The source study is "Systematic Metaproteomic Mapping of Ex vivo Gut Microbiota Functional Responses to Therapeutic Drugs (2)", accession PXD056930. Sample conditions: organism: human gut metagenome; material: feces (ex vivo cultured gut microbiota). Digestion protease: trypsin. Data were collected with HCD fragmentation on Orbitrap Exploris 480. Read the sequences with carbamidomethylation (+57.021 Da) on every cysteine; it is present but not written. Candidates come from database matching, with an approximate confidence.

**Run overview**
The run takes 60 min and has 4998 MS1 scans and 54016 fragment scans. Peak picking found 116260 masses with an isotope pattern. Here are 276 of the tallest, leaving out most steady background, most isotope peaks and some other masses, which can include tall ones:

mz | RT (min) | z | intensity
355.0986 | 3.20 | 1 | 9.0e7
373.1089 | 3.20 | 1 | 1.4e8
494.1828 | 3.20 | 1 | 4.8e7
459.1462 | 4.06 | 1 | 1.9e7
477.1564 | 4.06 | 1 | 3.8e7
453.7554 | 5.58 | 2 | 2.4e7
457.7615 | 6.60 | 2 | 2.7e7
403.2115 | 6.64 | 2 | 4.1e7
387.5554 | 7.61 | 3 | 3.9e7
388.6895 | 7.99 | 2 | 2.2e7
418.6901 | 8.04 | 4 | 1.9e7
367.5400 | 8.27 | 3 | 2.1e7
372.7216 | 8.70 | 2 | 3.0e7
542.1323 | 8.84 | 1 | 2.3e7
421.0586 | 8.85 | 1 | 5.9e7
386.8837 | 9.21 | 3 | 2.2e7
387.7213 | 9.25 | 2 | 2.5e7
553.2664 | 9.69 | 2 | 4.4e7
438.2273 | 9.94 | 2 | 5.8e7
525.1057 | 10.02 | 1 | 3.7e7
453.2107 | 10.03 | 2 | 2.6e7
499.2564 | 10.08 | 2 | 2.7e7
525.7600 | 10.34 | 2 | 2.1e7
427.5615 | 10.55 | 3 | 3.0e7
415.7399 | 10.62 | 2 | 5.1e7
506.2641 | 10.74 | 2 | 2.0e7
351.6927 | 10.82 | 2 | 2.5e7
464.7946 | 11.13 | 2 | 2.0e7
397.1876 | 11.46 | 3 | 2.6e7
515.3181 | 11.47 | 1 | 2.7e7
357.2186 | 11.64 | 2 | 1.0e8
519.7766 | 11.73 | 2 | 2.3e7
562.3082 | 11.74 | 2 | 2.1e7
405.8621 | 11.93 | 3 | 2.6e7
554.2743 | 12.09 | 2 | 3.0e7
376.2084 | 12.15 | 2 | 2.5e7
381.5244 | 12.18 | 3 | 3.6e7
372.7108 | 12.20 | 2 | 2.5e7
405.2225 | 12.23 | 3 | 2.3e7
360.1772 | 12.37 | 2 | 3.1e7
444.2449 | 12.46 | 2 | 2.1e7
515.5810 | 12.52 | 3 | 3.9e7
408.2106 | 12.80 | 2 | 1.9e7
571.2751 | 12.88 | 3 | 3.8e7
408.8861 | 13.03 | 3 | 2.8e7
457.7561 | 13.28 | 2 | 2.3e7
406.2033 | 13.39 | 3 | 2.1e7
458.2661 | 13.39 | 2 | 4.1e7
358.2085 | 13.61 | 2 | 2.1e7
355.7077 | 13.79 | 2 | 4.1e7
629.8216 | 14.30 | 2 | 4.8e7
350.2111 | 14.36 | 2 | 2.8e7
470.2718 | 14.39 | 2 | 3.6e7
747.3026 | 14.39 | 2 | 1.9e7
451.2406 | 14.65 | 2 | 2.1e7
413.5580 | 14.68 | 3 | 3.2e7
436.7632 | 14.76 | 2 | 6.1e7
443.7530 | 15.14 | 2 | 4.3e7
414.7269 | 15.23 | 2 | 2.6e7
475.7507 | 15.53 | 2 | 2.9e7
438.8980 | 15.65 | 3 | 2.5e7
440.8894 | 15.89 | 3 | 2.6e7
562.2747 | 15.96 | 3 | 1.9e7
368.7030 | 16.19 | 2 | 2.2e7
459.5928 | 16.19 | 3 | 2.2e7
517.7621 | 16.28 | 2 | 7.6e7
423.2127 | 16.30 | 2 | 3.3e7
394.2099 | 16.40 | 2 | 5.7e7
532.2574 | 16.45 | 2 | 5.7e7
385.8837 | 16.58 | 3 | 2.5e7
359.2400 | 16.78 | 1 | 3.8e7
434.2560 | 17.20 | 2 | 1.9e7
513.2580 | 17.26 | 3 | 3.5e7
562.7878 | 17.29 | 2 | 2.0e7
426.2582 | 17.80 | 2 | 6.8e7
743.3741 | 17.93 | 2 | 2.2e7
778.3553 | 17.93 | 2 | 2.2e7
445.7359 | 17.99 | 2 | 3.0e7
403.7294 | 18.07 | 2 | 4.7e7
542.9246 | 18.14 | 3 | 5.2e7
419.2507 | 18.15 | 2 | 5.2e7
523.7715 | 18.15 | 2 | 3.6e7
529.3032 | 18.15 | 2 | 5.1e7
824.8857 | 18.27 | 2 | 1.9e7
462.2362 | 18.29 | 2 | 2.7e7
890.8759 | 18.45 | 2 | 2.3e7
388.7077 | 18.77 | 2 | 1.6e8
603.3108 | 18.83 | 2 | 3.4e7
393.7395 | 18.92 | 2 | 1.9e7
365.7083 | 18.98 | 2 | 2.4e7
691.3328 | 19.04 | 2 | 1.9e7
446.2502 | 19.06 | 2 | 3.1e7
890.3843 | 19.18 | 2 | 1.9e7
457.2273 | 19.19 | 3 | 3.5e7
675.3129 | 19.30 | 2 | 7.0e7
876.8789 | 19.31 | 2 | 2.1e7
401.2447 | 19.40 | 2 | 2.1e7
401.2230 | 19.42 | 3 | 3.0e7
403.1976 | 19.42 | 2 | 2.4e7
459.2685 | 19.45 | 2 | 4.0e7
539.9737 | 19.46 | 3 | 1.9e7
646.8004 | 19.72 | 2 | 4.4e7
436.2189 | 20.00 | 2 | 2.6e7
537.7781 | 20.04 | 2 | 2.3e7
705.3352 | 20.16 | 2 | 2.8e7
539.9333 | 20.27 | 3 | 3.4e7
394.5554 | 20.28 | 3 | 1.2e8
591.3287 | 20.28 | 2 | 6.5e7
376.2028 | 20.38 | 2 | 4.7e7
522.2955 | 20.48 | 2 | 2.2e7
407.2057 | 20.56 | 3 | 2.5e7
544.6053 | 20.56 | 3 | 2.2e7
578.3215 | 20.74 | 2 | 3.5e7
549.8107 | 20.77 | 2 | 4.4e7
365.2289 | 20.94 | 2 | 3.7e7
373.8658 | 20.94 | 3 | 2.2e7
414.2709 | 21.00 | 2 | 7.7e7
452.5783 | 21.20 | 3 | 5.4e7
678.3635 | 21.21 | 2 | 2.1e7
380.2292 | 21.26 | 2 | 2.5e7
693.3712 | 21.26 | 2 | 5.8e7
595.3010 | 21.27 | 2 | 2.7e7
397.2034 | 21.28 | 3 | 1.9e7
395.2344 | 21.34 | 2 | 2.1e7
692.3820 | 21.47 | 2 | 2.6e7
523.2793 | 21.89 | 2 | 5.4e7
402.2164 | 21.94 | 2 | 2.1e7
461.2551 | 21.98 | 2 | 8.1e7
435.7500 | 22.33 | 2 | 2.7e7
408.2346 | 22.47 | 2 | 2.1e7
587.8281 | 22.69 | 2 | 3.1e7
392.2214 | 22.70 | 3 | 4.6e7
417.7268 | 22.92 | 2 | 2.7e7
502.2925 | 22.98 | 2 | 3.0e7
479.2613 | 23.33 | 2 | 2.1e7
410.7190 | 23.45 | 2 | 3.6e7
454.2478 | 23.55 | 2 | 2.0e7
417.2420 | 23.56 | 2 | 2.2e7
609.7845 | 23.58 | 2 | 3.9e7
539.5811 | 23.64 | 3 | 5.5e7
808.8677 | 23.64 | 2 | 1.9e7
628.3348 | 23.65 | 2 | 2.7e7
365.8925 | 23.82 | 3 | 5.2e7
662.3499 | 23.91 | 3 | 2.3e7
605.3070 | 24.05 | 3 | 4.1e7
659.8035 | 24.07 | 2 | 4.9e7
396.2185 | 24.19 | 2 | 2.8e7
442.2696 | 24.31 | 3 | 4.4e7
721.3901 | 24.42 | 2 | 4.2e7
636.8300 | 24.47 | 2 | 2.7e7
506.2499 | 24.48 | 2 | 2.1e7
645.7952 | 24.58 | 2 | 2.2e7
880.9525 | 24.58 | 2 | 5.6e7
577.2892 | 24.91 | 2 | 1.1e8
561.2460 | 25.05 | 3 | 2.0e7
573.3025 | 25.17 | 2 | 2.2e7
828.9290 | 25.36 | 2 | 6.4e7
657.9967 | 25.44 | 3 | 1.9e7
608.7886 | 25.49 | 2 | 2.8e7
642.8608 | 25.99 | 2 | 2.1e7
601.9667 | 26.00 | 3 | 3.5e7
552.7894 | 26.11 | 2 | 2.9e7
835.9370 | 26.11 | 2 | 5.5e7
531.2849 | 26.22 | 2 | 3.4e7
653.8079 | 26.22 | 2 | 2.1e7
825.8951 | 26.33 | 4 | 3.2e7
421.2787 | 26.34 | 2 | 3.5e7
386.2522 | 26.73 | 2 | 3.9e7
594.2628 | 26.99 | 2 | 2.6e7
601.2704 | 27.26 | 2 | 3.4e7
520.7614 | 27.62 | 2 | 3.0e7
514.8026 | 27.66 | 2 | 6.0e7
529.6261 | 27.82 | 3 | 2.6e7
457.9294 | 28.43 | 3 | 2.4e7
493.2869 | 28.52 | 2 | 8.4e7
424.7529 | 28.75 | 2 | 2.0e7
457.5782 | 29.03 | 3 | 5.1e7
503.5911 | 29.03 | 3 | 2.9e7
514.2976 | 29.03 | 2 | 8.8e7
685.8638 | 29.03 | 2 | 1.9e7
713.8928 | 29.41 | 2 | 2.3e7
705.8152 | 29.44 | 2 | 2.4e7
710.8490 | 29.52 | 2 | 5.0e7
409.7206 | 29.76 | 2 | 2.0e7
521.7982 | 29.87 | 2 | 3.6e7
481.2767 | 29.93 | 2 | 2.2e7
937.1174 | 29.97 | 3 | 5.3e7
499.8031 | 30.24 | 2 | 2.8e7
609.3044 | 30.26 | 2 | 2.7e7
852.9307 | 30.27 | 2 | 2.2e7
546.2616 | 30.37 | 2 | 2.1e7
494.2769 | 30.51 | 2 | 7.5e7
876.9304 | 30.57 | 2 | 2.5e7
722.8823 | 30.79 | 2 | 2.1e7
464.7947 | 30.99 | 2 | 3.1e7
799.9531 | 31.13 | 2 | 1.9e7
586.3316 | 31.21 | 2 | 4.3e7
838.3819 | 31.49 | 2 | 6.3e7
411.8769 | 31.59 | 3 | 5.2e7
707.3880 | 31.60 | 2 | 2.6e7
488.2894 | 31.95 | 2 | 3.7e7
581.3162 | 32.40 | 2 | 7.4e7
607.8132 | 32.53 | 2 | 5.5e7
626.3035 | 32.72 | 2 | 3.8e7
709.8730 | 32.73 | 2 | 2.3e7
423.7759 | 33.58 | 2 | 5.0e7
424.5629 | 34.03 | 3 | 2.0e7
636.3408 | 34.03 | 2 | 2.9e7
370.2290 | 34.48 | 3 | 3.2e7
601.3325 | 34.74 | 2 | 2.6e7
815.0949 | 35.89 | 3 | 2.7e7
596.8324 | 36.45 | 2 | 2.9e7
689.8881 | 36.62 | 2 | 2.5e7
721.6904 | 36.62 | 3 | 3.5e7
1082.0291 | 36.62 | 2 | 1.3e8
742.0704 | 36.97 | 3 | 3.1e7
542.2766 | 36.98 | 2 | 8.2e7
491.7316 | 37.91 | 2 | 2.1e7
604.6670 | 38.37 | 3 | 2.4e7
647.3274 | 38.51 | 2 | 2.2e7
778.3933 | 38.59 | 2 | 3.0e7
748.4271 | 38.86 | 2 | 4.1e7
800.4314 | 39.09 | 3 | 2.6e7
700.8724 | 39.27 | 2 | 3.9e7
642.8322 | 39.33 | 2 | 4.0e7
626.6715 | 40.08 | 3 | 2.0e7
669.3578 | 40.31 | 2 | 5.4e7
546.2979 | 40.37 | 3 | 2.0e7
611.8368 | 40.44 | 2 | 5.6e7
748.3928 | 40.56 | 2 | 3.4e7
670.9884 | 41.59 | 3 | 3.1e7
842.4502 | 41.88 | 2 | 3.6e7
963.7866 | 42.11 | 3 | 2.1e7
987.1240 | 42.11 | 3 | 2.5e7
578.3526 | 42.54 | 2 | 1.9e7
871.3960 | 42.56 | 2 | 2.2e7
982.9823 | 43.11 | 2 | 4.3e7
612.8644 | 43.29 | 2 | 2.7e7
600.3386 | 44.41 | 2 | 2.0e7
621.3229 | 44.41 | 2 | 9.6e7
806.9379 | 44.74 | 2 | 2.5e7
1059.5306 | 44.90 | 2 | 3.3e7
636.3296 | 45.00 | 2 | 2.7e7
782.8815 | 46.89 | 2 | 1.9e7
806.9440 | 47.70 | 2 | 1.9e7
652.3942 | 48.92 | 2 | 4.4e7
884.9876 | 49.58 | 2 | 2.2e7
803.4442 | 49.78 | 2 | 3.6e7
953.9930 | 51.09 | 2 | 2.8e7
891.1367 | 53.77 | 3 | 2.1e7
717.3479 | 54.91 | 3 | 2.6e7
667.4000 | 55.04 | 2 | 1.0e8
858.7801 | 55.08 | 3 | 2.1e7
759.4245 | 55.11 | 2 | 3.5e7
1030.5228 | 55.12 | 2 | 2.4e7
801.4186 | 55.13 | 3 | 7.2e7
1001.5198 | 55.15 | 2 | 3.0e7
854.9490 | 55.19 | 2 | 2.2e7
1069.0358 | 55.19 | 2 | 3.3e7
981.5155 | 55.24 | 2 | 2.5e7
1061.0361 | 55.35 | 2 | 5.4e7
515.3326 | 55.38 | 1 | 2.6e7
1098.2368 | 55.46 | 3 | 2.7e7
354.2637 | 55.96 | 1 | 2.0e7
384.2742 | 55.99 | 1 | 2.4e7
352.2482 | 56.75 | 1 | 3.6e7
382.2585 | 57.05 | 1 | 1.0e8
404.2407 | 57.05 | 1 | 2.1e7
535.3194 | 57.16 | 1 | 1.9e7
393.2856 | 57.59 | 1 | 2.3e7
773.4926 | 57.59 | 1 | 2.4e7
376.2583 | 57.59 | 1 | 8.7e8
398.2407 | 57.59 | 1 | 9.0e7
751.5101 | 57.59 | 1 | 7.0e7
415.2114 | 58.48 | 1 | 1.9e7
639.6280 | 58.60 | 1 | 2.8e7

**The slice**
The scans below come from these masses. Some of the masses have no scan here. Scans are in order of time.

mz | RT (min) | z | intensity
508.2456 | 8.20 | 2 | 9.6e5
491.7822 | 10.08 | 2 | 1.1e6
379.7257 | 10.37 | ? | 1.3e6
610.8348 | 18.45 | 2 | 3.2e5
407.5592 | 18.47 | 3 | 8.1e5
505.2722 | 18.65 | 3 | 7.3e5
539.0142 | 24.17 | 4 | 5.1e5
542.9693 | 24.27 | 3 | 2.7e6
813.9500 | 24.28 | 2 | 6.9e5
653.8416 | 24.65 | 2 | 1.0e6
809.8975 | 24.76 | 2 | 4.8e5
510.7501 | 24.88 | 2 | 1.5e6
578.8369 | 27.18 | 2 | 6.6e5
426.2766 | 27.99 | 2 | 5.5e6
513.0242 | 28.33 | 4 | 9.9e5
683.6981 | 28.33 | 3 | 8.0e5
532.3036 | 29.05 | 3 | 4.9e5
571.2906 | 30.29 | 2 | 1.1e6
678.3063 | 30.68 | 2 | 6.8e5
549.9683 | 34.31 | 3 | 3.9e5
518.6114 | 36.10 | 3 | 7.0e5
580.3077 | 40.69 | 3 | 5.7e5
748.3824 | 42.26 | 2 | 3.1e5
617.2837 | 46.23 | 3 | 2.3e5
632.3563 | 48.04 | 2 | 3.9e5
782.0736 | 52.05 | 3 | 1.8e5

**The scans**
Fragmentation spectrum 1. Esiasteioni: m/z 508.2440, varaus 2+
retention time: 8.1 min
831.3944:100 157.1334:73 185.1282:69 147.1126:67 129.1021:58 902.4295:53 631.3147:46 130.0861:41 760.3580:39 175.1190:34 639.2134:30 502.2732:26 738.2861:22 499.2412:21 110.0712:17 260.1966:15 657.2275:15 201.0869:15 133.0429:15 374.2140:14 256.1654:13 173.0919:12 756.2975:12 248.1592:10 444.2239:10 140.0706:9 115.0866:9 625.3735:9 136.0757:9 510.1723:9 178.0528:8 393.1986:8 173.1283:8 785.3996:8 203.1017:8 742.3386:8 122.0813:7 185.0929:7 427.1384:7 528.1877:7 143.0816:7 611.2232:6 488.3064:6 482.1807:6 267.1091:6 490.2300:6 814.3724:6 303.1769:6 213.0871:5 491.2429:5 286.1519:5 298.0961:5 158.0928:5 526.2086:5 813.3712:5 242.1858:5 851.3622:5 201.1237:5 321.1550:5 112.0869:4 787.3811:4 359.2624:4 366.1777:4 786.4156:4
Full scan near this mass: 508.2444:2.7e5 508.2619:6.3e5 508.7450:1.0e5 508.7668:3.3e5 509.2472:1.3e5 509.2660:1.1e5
Annotation: 147.1126 (y1+ +K), 260.1966 (y2+ +L), 359.2624 (y3+ +V), 488.3064 (y4+ +E), 625.3735 (y5+ +H), 785.3996 (y6+ +C), 393.1986 (y6++), 528.1877 (b4+), 657.2275 (b5+ +E), 756.2975 (b6+ +V), 129.1021 (y1-H2O+), 130.0861 (y1-NH3+), 242.1858 (y2-H2O+), 213.0871 (b2-H2O+), 510.1723 (b4-H2O+), 639.2134 (b5-H2O+), 738.2861 (b6-H2O+), 851.3622 (b7-H2O+), 203.1017 (a2+), 499.2412 (precursor-H2O++), 366.1777 (internal-HEV), 427.1384 (internal-CHE), 526.2086 (internal-CHEV), 110.0712 (H immonium), 133.0429 (C(cam) immonium)
Proposed peptides:
1. ETCHEVLK | 0.90

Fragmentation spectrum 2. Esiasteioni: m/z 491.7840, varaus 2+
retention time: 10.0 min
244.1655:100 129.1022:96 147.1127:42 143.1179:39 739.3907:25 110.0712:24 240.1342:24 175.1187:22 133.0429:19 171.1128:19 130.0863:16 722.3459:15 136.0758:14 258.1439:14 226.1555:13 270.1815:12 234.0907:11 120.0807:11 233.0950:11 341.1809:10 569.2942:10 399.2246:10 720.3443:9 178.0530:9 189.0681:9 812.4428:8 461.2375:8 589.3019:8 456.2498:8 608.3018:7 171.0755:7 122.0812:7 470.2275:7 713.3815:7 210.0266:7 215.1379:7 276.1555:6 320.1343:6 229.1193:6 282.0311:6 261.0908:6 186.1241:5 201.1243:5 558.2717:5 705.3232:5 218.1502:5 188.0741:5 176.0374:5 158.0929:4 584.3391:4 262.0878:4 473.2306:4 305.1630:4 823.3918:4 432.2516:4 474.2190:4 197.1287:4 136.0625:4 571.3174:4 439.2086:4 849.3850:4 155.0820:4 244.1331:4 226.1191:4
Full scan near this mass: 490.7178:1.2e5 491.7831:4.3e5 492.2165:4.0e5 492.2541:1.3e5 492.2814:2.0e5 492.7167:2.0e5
Annotation: 147.1127 (y1+ +K), 244.1655 (y2+ +P), 456.2498 (y4+ +PD), 584.3391 (y5+ +K), 713.3815 (y6+ +E), 812.4428 (y7+ +V), 171.1128 (b2+ +GI), 270.1815 (b3+ +V), 399.2246 (b4+ +E), 739.3907 (b7+ +KPD), 129.1022 (y1-H2O+), 130.0863 (y1-NH3+), 226.1555 (y2-H2O+), 341.1809 (y3-H2O+), 143.1179 (a2+), 470.2275 (internal-EKPD)
Proposed peptides:
1. GIVEKPDPK | 0.99

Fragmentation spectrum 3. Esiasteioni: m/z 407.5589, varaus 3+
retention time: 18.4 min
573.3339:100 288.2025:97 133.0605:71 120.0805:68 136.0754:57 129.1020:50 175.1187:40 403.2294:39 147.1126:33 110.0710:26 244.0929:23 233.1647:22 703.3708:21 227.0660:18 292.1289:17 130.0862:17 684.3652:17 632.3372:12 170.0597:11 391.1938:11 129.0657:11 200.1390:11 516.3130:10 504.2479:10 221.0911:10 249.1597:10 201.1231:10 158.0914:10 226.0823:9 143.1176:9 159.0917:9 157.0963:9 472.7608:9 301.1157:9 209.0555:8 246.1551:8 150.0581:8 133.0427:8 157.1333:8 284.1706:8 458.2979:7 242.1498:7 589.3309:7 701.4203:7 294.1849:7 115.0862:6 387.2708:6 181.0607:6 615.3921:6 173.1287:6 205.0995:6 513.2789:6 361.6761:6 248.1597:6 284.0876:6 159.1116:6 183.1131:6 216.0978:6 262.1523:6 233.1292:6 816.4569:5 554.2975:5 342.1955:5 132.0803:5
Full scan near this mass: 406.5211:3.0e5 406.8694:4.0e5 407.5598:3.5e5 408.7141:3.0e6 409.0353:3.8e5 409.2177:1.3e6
Annotation: 175.1187 (y1+ +R), 246.1551 (y2+ +A), 504.2479 (y4+ +EE), 632.3372 (y5+ +K), 703.3708 (y6+ +A), 816.4569 (y7+ +L), 472.7608 (y9++ +GA), 554.2975 (y10++ +Y), 589.3309 (b6+), 158.0914 (y1-NH3+), 249.1597 (a2+), 136.0754 (Y immonium)
Proposed peptides:
1. IYGALAKEEAR | 0.98

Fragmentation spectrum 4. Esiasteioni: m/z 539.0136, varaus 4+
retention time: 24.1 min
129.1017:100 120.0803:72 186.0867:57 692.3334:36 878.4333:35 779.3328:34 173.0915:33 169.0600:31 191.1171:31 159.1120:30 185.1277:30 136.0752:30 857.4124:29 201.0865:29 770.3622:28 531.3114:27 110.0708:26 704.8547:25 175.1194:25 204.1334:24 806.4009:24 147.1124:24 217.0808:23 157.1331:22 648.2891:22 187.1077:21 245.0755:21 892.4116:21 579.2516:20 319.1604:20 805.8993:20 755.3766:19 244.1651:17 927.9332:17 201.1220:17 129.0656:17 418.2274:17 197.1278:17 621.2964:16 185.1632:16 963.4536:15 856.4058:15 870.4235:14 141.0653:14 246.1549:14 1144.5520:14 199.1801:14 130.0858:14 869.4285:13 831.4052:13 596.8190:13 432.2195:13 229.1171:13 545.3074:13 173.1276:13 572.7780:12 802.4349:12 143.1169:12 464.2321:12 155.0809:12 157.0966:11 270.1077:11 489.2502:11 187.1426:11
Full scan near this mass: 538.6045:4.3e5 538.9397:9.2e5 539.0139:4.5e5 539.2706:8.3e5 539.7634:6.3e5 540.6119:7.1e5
Annotation: 175.1194 (y1+ +R), 432.2195 (y3+ +QE), 545.3074 (y4+ +L), 802.4349 (y6+ +EK), 596.8190 (y9++ +FDK), 704.8547 (y11++ +SE), 755.3766 (y12++ +T), 805.8993 (y13++ +T), 870.4235 (y14++ +E), 927.9332 (y15++ +D), 186.0867 (b2+ +GQ), 169.0600 (b2-NH3+), 120.0803 (F immonium), 806.4009 (y13++ 13C)
Proposed peptides:
1. GQIDETTSEFDKEKLQER | 0.99

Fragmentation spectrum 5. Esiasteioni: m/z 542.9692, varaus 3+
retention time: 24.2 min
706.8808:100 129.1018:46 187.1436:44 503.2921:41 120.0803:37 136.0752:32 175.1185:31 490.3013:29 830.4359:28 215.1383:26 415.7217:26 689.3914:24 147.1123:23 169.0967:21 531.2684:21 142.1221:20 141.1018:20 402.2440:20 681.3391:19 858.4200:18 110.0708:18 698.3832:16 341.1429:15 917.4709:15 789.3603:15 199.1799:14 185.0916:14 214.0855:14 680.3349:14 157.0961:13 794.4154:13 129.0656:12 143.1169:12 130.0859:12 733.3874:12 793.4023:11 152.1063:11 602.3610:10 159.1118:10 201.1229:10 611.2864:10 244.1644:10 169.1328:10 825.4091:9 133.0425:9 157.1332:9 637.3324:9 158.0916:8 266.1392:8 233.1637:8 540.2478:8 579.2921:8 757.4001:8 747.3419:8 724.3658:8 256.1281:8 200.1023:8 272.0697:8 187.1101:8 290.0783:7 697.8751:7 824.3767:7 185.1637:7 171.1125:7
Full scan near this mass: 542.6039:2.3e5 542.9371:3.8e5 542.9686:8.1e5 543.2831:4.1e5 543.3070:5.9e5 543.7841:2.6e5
Annotation: 175.1185 (y1+ +R), 402.2440 (y4+ +GVA), 503.2921 (y5+ +T), 602.3610 (y6+ +V), 689.3914 (y7+ +S), 706.8808 (y14++), 757.4001 (y15++ +T), 215.1383 (b2+ +LT), 158.0916 (y1-NH3+), 697.8751 (y14-H2O++), 187.1436 (a2+), 540.2478 (internal-PNRGD), 611.2864 (internal-PNRGDA)
Proposed peptides:
1. LTPNRGDALSVTGVAR | 0.99
Probable co-eluting peptide: APSPGADPFVK/2 at m/z 543.28, with 147.1123 (y1+), 169.0967 (b2+), 256.1281 (b3+), 490.3013 (y4+), 733.3874 (y7+), 830.4359 (y8+), 917.4709 (y9+)

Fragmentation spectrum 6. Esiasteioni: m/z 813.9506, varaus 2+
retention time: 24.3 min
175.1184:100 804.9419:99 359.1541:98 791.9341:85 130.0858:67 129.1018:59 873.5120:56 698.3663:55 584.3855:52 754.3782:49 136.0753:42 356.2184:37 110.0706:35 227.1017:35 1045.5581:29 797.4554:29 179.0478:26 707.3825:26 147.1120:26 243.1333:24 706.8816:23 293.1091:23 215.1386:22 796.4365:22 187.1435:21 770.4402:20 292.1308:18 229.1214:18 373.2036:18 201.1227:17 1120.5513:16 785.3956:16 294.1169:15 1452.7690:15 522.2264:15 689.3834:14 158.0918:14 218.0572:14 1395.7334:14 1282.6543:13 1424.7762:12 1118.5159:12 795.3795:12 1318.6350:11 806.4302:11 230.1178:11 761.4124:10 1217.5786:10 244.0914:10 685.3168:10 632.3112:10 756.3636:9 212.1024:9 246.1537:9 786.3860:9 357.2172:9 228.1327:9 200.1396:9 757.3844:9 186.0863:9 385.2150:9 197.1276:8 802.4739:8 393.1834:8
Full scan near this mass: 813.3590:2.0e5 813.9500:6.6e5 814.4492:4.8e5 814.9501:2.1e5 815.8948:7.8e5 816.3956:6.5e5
Same neutral mass as scan 5, in a different charge state and at about the same time. The peaks in common include that scan's b2+, y1+, y7+ and y14++.
Annotation: 175.1184 (y1+ +R), 246.1537 (y2+ +A), 689.3834 (y7+), 802.4739 (y8+ +L), 873.5120 (y9+ +A), 1045.5581 (y11+ +GD), 706.8816 (y14++ +PNR), 215.1386 (b2+ +LT), 754.3782 (b7+), 1282.6543 (b13+), 1452.7690 (b15+ +VA), 158.0918 (y1-NH3+), 385.2150 (y4-NH3+), 1395.7334 (y14-NH3+), 698.3663 (y14-NH3++), 197.1276 (b2-H2O+), 187.1435 (a2+), 1424.7762 (a15+), 804.9419 (precursor-H2O++), 228.1327 (internal-GVA), 244.0914 (internal-GDA), 707.3825 (y14++ 13C)
Proposed peptides:
1. LTPNRGDALSVTGVAR | 0.99

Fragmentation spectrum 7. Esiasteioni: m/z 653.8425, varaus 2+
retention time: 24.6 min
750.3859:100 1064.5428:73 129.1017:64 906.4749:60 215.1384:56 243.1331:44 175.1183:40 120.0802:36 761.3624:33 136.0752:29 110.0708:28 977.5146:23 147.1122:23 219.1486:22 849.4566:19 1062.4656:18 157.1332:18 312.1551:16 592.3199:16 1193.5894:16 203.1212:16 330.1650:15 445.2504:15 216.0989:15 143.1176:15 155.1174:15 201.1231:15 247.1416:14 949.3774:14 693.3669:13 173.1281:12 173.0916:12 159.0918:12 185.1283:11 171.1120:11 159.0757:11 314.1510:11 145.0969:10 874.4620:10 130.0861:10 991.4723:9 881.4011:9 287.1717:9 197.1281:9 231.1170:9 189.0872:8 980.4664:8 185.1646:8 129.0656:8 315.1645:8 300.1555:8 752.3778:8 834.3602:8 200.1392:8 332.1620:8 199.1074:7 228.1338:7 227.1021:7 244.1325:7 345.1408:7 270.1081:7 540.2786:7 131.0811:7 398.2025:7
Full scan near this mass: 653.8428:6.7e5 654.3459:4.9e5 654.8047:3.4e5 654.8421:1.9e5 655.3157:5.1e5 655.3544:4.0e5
Annotation: 175.1183 (y1+ +R), 445.2504 (y5+), 592.3199 (y6+ +F), 693.3669 (y7+ +T), 750.3859 (y8+ +G), 849.4566 (y9+ +V), 906.4749 (y10+ +G), 977.5146 (y11+ +A), 1064.5428 (y12+ +S), 1193.5894 (y13+ +E), 243.1331 (b2+ +IE), 330.1650 (b3+ +S), 312.1551 (b3-H2O+), 215.1384 (a2+), 129.0656 (internal-AG), 131.0811 (internal-SA-CO), 159.0757 (internal-SA), 216.0989 (internal-SAG), 228.1338 (internal-AGV), 315.1645 (internal-SAGV), 345.1408 (internal-ESAG), 120.0802 (F immonium)
Proposed peptides:
1. IESAGVGTFGAAAR | 0.99

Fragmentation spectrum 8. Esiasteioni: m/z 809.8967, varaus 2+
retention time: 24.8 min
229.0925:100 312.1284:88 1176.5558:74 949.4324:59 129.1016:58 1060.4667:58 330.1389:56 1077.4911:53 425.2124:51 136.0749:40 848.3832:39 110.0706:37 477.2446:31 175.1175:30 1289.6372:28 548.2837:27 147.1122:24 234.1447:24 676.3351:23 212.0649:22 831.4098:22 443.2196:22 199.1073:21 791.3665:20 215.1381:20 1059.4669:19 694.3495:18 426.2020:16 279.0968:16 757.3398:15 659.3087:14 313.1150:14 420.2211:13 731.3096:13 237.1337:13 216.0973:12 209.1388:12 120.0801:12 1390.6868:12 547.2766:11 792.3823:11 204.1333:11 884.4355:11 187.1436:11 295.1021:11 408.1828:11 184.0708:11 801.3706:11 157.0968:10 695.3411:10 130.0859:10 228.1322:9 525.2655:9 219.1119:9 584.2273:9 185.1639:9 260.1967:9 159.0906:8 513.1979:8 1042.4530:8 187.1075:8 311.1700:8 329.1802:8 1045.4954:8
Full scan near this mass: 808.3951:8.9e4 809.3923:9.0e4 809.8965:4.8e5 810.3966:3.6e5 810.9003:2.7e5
Annotation: 147.1122 (y1+ +K), 234.1447 (y2+ +S), 420.2211 (y3+ +W), 477.2446 (y4+ +G), 548.2837 (y5+ +A), 676.3351 (y6+ +Q), 791.3665 (y7+ +D), 848.3832 (y8+ +G), 949.4324 (y9+ +T), 1077.4911 (y10+ +Q), 1176.5558 (y11+ +V), 1289.6372 (y12+ +L), 1390.6868 (y13+ +T), 229.0925 (b2+ +NN), 330.1389 (b3+ +T), 443.2196 (b4+ +L), 129.1016 (y1-H2O+), 130.0859 (y1-NH3+), 659.3087 (y6-NH3+), 1059.4669 (y10-H2O+), 1060.4667 (y10-NH3+), 212.0649 (b2-NH3+), 312.1284 (b3-H2O+), 313.1150 (b3-NH3+), 425.2124 (b4-H2O+), 426.2020 (b4-NH3+), 525.2655 (b5-NH3+), 801.3706 (precursor-NH3++), 187.1436 (internal-TL-CO), 215.1381 (internal-TL), 216.0973 (internal-NT), 228.1322 (internal-VQ), 311.1700 (internal-NTL-H2O), 329.1802 (internal-NTL), 159.0906 (W immonium)
Proposed peptides:
1. NNTLVQTGDQAGWSK | 0.99

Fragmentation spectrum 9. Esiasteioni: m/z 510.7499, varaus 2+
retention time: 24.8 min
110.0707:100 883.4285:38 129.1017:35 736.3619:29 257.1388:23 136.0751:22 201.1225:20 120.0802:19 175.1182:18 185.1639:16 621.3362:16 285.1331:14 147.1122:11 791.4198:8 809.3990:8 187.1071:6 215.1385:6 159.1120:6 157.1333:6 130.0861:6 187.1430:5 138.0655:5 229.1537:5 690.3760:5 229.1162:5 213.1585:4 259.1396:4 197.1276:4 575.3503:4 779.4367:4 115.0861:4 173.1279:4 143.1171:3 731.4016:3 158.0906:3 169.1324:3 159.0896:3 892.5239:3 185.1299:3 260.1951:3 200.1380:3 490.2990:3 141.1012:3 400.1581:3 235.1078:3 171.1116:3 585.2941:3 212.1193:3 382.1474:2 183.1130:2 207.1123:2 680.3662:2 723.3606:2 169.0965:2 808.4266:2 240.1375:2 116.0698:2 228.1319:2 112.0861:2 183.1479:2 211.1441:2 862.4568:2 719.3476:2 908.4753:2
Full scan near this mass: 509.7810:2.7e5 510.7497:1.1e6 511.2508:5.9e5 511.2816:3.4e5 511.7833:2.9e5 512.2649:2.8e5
Annotation: 175.1182 (y1+ +R), 490.2990 (y4+ +TLT), 621.3362 (y5+ +M), 736.3619 (y6+ +D), 883.4285 (y7+ +F), 285.1331 (b2+ +HF), 400.1581 (b3+ +D), 158.0906 (y1-NH3+), 259.1396 (y2-NH3+), 382.1474 (b3-H2O+), 257.1388 (a2+), 187.1430 (internal-TL-CO), 197.1276 (internal-TL-H2O), 215.1385 (internal-TL), 110.0707 (H immonium), 112.0861 (R-NH3 immonium), 120.0802 (F immonium)
Proposed peptides:
1. HFDMTLTR | 0.98

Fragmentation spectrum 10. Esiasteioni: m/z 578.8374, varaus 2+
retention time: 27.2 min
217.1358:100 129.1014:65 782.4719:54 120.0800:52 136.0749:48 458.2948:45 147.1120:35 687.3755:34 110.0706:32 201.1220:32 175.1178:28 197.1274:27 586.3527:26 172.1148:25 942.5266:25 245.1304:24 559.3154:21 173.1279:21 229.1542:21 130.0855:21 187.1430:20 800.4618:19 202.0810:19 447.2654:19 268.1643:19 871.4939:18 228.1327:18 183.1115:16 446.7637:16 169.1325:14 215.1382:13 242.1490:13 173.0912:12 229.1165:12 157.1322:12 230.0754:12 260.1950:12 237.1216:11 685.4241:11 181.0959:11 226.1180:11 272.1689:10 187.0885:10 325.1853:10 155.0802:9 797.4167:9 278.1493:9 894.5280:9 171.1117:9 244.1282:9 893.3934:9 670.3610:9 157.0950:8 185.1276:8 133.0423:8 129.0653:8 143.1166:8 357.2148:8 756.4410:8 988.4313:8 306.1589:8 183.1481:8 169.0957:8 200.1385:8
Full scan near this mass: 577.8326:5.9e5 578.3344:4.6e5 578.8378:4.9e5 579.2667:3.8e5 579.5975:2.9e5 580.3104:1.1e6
Annotation: 175.1178 (y1+ +R), 559.3154 (y5+), 687.3755 (y6+ +Q), 800.4618 (y7+ +I), 871.4939 (y8+ +A), 942.5266 (y9+ +A), 215.1382 (b2+ +LT), 357.2148 (b4+ +AA), 197.1274 (b2-H2O+), 268.1643 (b3-H2O+), 187.1430 (a2+)
Proposed peptides:
1. LTAAIQGDIVR | 0.99

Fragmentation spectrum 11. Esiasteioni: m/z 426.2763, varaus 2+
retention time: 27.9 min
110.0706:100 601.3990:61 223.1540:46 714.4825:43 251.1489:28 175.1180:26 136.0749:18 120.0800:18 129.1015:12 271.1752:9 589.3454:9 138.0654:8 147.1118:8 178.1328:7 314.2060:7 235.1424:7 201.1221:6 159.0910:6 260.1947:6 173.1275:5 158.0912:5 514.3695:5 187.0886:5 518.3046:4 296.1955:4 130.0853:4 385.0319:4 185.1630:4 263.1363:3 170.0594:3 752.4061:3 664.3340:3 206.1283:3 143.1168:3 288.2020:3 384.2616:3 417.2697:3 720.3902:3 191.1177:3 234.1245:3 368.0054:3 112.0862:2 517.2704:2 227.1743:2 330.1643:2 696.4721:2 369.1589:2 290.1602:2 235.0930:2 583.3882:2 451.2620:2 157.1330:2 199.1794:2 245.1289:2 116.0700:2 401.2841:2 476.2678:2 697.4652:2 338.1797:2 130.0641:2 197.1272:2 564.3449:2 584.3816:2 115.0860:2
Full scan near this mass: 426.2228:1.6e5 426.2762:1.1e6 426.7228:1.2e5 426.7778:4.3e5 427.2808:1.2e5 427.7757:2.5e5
Annotation: 175.1180 (y1+ +R), 288.2020 (y2+ +L), 401.2841 (y3+ +I), 514.3695 (y4+ +L), 601.3990 (y5+ +S), 714.4825 (y6+ +L), 251.1489 (b2+ +HL), 338.1797 (b3+ +S), 451.2620 (b4+ +L), 564.3449 (b5+ +I), 158.0912 (y1-NH3+), 271.1752 (y2-NH3+), 384.2616 (y3-NH3+), 583.3882 (y5-H2O+), 696.4721 (y6-H2O+), 223.1540 (a2+), 417.2697 (precursor-H2O++), 173.1275 (internal-LS-CO), 199.1794 (internal-LI-CO), 201.1221 (internal-LS), 227.1743 (internal-LI), 296.1955 (internal-LSL-H2O), 314.2060 (internal-LSL), 110.0706 (H immonium), 112.0862 (R-NH3 immonium)
Proposed peptides:
1. HLSLILR | 0.99

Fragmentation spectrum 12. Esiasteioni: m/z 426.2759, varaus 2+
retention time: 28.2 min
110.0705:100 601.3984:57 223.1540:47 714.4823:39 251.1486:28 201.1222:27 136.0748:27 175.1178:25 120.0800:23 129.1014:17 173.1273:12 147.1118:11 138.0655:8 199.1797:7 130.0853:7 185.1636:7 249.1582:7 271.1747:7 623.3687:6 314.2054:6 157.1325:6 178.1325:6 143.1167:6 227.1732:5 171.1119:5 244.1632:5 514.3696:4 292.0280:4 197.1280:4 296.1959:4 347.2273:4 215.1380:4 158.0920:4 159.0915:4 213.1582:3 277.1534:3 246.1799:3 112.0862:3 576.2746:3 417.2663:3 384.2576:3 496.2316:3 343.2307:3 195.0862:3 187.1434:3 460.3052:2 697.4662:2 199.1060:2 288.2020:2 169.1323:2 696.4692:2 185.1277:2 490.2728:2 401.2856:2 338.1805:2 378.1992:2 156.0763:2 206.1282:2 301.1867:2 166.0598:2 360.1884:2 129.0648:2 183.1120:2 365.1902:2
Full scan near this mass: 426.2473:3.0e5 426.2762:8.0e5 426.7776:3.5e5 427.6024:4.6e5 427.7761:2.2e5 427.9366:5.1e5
Same precursor as scan 11 and at about the same time. The peaks in common include scan 11's b2+, b3+, y1+, y2+, y3+, y4+, y5+ and y6+.
Annotation: 175.1178 (y1+ +R), 288.2020 (y2+ +L), 401.2856 (y3+ +I), 514.3696 (y4+ +L), 601.3984 (y5+ +S), 714.4823 (y6+ +L), 251.1486 (b2+ +HL), 338.1805 (b3+ +S), 158.0920 (y1-NH3+), 271.1747 (y2-NH3+), 384.2576 (y3-NH3+), 696.4692 (y6-H2O+), 223.1540 (a2+), 417.2663 (precursor-H2O++), 173.1273 (internal-LS-CO), 183.1120 (internal-LS-H2O), 199.1797 (internal-LI-CO), 201.1222 (internal-LS), 227.1732 (internal-LI), 296.1959 (internal-LSL-H2O), 314.2054 (internal-LSL), 110.0705 (H immonium), 112.0862 (R-NH3 immonium)
Proposed peptides:
1. HLSLILR | 0.99

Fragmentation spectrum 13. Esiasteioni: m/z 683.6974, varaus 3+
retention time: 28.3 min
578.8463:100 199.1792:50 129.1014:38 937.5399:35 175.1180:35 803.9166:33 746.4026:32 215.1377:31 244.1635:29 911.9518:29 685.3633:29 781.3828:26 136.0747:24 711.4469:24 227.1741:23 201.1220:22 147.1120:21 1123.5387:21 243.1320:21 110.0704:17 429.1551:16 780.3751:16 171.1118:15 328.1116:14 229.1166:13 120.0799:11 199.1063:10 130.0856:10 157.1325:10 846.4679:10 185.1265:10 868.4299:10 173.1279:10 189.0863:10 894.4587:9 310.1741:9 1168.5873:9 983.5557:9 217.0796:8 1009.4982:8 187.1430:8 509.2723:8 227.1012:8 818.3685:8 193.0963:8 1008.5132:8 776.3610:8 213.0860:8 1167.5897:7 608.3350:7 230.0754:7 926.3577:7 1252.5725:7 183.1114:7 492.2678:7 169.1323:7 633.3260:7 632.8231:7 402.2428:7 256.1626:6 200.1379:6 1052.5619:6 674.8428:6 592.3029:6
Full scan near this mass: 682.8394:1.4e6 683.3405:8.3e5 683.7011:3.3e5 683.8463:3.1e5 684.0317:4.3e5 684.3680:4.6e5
Annotation: 175.1180 (y1+ +R), 578.8463 (y10++), 746.4026 (y13++ +GYD), 803.9166 (y14++ +N(deam)), 868.4299 (y15++ +E), 911.9518 (y16++ +S), 227.1741 (b2+ +LL), 1252.5725 (b11+), 200.1379 (y3-NH3++), 199.1792 (a2+), 136.0747 (Y immonium)
Proposed peptides:
1. LLSEN(deam)GYDPVYGARPLKR | 0.90

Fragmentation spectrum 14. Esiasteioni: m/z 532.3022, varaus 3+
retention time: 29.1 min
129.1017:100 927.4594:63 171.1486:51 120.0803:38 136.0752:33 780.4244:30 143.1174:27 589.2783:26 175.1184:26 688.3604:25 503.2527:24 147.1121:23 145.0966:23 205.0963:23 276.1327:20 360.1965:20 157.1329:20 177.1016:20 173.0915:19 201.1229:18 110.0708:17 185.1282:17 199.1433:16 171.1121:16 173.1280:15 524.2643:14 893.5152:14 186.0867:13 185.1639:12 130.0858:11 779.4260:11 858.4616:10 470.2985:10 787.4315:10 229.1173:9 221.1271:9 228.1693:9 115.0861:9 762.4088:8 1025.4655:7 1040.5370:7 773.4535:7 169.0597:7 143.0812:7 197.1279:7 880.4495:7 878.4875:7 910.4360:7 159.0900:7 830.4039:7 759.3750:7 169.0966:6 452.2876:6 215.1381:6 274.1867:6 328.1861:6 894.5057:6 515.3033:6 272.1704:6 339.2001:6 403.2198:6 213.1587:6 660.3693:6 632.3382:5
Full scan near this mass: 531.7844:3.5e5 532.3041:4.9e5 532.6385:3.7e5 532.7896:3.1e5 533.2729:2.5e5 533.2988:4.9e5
Annotation: 175.1184 (y1+ +R), 360.1965 (y3+ +GQ), 589.2783 (y5+ +ND), 759.3750 (y7+ +GI), 830.4039 (y8+ +A), 927.4594 (y9+ +P), 1040.5370 (y10+ +I), 199.1433 (b2+ +VV), 328.1861 (b3+ +E), 910.4360 (y9-NH3+), 171.1486 (a2+), 339.2001 (internal-IPAG), 470.2985 (internal-EVKI)
Proposed peptides:
1. VVEVKIPAGINDGQR | 0.99

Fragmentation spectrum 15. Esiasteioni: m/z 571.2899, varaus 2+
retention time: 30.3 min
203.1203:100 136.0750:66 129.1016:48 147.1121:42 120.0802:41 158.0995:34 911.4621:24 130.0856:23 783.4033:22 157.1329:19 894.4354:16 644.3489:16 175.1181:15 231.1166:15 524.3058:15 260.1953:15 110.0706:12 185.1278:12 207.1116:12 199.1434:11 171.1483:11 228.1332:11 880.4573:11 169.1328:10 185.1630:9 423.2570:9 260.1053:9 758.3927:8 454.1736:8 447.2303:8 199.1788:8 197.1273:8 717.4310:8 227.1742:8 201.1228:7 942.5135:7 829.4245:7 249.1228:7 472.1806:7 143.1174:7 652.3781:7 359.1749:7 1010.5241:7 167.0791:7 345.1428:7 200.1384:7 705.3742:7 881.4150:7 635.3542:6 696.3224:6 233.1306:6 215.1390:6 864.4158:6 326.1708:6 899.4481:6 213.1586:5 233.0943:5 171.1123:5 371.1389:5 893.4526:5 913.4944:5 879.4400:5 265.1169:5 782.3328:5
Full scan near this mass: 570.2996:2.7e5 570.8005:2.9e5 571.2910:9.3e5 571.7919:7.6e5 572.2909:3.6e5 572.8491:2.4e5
Annotation: 147.1121 (y1+ +K), 260.1953 (y2+ +L), 423.2570 (y3+ +Y), 524.3058 (y4+ +T), 783.4033 (y6+ +MQ), 911.4621 (y7+ +Q), 1010.5241 (y8+ +V), 231.1166 (b2+ +MV), 359.1749 (b3+ +Q), 129.1016 (y1-H2O+), 130.0856 (y1-NH3+), 893.4526 (y7-H2O+), 894.4354 (y7-NH3+), 447.2303 (y7-H2O++), 203.1203 (a2+), 200.1384 (internal-VQ-CO), 228.1332 (internal-VQ), 260.1053 (internal-QM), 265.1169 (internal-TY), 136.0750 (Y immonium)
Proposed peptides:
1. MVQMQTYLK | 0.99

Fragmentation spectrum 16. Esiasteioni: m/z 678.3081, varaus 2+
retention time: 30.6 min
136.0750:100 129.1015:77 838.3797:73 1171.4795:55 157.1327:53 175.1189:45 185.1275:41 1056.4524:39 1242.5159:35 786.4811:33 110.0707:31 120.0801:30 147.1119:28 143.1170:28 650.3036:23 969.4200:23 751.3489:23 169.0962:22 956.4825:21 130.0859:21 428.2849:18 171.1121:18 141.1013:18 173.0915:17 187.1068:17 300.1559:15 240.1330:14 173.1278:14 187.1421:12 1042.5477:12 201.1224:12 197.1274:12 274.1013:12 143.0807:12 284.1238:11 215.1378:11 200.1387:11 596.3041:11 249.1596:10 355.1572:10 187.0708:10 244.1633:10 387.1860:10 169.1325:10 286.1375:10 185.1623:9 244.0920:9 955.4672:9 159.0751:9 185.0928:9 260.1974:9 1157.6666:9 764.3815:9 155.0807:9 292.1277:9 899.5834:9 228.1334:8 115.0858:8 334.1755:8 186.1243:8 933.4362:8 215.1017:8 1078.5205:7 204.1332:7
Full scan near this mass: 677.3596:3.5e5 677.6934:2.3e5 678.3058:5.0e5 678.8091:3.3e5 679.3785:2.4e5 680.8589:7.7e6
Annotation: 175.1189 (y1+ +R), 650.3036 (y5+), 751.3489 (y6+ +T), 838.3797 (y7+ +S), 969.4200 (y8+ +M), 1056.4524 (y9+ +S), 1171.4795 (y10+ +D), 1242.5159 (y11+ +A), 185.1275 (b2+ +IA), 300.1559 (b3+ +D), 387.1860 (b4+ +S), 157.1327 (a2+), 274.1013 (internal-ADS)
Proposed peptides:
1. IADSMSTGTMWR | 0.99

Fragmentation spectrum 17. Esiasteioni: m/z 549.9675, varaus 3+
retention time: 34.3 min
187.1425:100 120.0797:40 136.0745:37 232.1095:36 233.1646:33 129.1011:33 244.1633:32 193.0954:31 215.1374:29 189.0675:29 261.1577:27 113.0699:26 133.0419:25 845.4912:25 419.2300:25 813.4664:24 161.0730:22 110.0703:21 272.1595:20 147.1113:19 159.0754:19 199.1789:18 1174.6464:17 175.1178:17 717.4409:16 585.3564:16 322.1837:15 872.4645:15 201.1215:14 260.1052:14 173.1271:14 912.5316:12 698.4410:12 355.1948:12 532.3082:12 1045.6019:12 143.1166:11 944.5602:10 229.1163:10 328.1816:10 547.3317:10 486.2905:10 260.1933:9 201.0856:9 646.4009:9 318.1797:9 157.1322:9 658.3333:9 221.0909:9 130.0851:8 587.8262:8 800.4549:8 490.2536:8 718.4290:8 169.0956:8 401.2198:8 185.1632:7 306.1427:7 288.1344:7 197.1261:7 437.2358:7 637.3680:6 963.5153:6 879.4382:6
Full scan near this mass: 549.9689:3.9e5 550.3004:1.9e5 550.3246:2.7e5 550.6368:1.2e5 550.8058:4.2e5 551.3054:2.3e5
Annotation: 175.1178 (y1+ +R), 547.3317 (y4+ +KFP), 646.4009 (y5+ +V), 717.4409 (y6+ +A), 845.4912 (y7+ +Q), 944.5602 (y8+ +V), 1045.6019 (y9+ +T), 1174.6464 (y10+ +E), 587.8262 (y10++), 637.3680 (y11++ +V), 215.1374 (b2+ +TL), 197.1261 (b2-H2O+), 187.1425 (a2+), 120.0797 (F immonium), 133.0419 (C(cam) immonium)
Proposed peptides:
1. TLCVETVQAVKFPR | 0.99
Probable co-eluting peptide: GMVDIVIEPK/2 at m/z 550.81, with 147.1113 (y1+), 189.0675 (b2+), 244.1633 (y2+), 288.1344 (b3+), 486.2905 (y4+), 585.3564 (y5+), 698.4410 (y6+), 813.4664 (y7+), 912.5316 (y8+)

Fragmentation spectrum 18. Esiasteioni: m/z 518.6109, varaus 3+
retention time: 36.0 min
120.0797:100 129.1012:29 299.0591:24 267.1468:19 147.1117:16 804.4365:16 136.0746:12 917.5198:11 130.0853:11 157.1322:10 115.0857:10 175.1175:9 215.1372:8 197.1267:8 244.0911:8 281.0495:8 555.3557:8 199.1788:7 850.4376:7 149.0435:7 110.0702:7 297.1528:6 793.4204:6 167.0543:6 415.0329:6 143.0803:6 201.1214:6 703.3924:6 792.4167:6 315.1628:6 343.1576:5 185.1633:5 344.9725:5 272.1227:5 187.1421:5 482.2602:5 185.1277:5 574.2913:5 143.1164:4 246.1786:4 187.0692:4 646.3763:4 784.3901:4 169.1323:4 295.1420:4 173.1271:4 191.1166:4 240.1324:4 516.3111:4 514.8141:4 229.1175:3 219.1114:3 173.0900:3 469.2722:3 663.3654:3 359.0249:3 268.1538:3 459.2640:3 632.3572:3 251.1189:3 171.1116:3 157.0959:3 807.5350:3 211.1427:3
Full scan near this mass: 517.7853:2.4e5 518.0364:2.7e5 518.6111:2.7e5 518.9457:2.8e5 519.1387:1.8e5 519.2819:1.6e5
Annotation: 147.1117 (y1+ +K), 632.3572 (y5+), 703.3924 (y6+ +A), 804.4365 (y7+ +T), 917.5198 (y8+ +I), 459.2640 (y8++), 295.1420 (b2+ +FF), 129.1012 (y1-H2O+), 130.0853 (y1-NH3+), 267.1468 (a2+), 244.0911 (internal-ADG), 272.1227 (internal-DGV), 343.1576 (internal-ADGV), 120.0797 (F immonium)
Proposed peptides:
1. FFADGVITAEKLDK | 0.90

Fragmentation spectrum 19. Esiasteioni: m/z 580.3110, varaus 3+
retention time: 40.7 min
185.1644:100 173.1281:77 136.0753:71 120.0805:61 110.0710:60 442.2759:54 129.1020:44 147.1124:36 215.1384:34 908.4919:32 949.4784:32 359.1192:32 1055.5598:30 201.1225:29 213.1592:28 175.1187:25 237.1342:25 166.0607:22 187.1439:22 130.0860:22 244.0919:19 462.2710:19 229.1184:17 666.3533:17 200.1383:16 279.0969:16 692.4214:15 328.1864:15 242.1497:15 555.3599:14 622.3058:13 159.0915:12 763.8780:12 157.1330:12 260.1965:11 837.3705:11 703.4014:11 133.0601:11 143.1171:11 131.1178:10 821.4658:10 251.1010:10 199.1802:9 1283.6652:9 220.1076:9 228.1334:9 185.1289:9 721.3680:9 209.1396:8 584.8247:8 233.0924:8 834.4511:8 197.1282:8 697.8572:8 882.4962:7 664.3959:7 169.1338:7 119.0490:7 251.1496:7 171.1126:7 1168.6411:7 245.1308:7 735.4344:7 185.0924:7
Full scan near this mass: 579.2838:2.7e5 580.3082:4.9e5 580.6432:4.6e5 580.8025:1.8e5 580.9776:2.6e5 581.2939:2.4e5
Annotation: 175.1187 (y1+ +R), 442.2759 (y4+ +PAV), 555.3599 (y5+ +L), 692.4214 (y6+ +H), 821.4658 (y7+ +E), 908.4919 (y8+ +S), 1055.5598 (y9+ +F), 1168.6411 (y10+ +L), 584.8247 (y10++), 1283.6652 (y11+ +D), 763.8780 (y13++ +DQ), 213.1592 (b2+ +VL), 328.1864 (b3+ +D), 697.8572 (b12++), 185.1644 (a2+), 359.1192 (internal-DQD), 110.0710 (H immonium), 120.0805 (F immonium)
Proposed peptides:
1. VLDQDLFSEHLPAVR | 0.99

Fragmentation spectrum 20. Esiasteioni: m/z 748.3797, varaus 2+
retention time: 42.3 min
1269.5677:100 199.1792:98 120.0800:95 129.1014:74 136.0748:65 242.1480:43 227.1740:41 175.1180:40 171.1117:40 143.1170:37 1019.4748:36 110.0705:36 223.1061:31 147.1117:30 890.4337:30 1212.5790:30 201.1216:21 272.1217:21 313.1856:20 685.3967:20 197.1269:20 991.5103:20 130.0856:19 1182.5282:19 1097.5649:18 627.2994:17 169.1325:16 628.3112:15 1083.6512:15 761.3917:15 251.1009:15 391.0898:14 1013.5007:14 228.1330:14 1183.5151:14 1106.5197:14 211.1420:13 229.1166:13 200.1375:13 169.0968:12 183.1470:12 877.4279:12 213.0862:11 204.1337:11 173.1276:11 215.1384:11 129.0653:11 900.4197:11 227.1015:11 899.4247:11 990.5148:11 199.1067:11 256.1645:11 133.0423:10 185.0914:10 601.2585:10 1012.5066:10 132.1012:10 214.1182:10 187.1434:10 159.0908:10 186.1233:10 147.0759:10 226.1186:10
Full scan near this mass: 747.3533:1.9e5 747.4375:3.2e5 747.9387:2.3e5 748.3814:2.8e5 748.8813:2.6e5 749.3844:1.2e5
Annotation: 175.1180 (y1+ +R), 761.3917 (y6+), 890.4337 (y7+ +E), 1019.4748 (y8+ +E), 1182.5282 (y9+ +Y), 1269.5677 (y10+ +S), 227.1740 (b2+ +LI), 199.1792 (a2+), 136.0748 (Y immonium)
Proposed peptides:
1. LISYEEMNEVLR | 0.99

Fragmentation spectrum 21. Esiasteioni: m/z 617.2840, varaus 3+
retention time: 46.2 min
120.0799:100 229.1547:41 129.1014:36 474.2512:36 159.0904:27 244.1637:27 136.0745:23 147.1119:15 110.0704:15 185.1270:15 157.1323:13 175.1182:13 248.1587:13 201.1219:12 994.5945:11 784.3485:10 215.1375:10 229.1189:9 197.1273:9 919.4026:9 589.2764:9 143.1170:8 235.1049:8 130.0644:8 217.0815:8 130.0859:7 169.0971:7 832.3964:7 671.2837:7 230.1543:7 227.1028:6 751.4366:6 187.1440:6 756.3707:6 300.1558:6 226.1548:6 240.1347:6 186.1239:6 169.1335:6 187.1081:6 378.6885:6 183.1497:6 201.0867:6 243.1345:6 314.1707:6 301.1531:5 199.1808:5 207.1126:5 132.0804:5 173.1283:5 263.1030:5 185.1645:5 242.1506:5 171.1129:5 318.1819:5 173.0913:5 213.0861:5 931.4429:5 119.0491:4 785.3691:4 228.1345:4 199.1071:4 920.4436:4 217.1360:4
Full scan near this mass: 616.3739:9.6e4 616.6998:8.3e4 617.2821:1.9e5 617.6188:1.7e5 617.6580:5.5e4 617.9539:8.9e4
Annotation: 147.1119 (y1+ +K), 248.1587 (y2+ +T), 474.2512 (y4+ +PE), 589.2764 (y5+ +D), 832.3964 (y7+ +GW), 919.4026 (y8+ +S), 263.1030 (b2+ +FD), 671.2837 (b6+), 784.3485 (b7+ +L), 931.4429 (b8+ +F), 129.1014 (y1-H2O+), 130.0859 (y1-NH3+), 230.1543 (y2-H2O+), 229.1189 (y4-NH3++), 785.3691 (y14-H2O++), 235.1049 (a2+), 143.1170 (internal-GL-CO), 171.1129 (internal-GL), 199.1071 (internal-PE-CO), 213.0861 (internal-DP), 227.1028 (internal-PE), 318.1819 (internal-GLF), 110.0704 (H immonium), 120.0799 (F immonium), 159.0904 (W immonium)
Proposed peptides:
1. FDVDHGLFSGWDPETK | 0.99

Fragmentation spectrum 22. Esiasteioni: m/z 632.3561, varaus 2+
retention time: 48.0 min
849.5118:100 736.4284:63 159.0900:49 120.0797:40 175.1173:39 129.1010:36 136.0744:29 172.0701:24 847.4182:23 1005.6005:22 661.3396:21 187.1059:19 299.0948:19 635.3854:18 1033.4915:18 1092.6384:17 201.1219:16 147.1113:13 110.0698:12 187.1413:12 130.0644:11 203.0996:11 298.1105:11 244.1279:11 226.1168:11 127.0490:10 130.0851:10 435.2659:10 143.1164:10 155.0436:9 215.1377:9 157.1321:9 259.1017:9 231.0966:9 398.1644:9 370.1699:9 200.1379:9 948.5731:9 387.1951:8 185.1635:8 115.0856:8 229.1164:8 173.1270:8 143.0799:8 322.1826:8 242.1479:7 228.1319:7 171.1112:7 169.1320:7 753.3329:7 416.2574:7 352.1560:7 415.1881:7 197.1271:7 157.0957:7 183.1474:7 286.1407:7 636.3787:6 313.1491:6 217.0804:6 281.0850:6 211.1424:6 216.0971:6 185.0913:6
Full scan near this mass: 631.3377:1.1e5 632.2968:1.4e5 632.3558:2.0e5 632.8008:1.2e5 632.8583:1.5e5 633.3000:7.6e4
Annotation: 175.1173 (y1+ +R), 322.1826 (y2+ +F), 435.2659 (y3+ +L), 635.3854 (y5+ +SL), 736.4284 (y6+ +T), 849.5118 (y7+ +I), 948.5731 (y8+ +V), 1005.6005 (y9+ +G), 1092.6384 (y10+ +S), 172.0701 (b2+ +GN), 259.1017 (b3+ +S), 415.1881 (b5+ +GV), 416.2574 (y7-H2O++), 155.0436 (b2-NH3+), 298.1105 (b4-H2O+), 299.0948 (b4-NH3+), 398.1644 (b5-NH3+), 387.1951 (a5+), 129.1010 (internal-GV-CO), 157.0957 (internal-GV), 173.1270 (internal-SL-CO), 187.1413 (internal-IT-CO), 197.1271 (internal-IT-H2O), 201.1219 (internal-SL), 215.1377 (internal-IT), 226.1168 (internal-SGV-H2O), 244.1279 (internal-SGV), 120.0797 (F immonium)
Proposed peptides:
1. GNSGVITSLLFR | 0.99

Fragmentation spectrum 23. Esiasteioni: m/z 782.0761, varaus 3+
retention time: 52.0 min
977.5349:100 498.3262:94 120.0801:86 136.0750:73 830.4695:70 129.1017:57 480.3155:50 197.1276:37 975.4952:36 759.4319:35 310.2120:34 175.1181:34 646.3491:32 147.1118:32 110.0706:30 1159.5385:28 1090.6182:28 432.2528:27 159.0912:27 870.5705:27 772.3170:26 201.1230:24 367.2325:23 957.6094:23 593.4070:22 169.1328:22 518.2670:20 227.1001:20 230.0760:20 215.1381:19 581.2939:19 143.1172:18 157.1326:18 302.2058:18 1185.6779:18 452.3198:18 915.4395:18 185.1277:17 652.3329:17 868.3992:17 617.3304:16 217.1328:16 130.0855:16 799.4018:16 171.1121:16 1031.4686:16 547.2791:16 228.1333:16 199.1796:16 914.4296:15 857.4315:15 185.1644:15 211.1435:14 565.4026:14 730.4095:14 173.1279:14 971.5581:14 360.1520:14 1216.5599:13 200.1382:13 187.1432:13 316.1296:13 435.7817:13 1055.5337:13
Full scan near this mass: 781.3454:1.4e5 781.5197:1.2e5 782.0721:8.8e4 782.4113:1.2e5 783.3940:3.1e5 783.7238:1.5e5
Annotation: none
Proposed peptides: none found

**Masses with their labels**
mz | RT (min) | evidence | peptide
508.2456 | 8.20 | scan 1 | ETCHEVLK
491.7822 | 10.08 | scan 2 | GIVEKPDPK
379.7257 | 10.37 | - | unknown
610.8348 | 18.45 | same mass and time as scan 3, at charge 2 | IYGALAKEEAR
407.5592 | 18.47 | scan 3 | IYGALAKEEAR
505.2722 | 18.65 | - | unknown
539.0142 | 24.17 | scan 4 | GQIDETTSEFDKEKLQER
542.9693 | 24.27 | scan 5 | LTPNRGDALSVTGVAR
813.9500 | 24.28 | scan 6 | LTPNRGDALSVTGVAR
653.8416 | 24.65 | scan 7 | IESAGVGTFGAAAR
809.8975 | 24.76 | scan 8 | NNTLVQTGDQAGWSK
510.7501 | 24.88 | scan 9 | HFDMTLTR
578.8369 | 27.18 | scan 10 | LTAAIQGDIVR
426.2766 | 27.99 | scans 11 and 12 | HLSLILR
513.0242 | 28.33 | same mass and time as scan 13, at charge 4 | LLSEN(deam)GYDPVYGARPLKR
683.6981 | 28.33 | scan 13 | LLSEN(deam)GYDPVYGARPLKR
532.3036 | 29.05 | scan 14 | VVEVKIPAGINDGQR
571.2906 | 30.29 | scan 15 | MVQMQTYLK
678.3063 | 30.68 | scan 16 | IADSMSTGTMWR
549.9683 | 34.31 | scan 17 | TLCVETVQAVKFPR
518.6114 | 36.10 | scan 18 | FFADGVITAEKLDK
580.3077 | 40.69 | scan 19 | VLDQDLFSEHLPAVR
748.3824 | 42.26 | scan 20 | LISYEEMNEVLR
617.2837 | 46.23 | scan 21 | FDVDHGLFSGWDPETK
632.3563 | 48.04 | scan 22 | GNSGVITSLLFR
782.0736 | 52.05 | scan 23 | unknown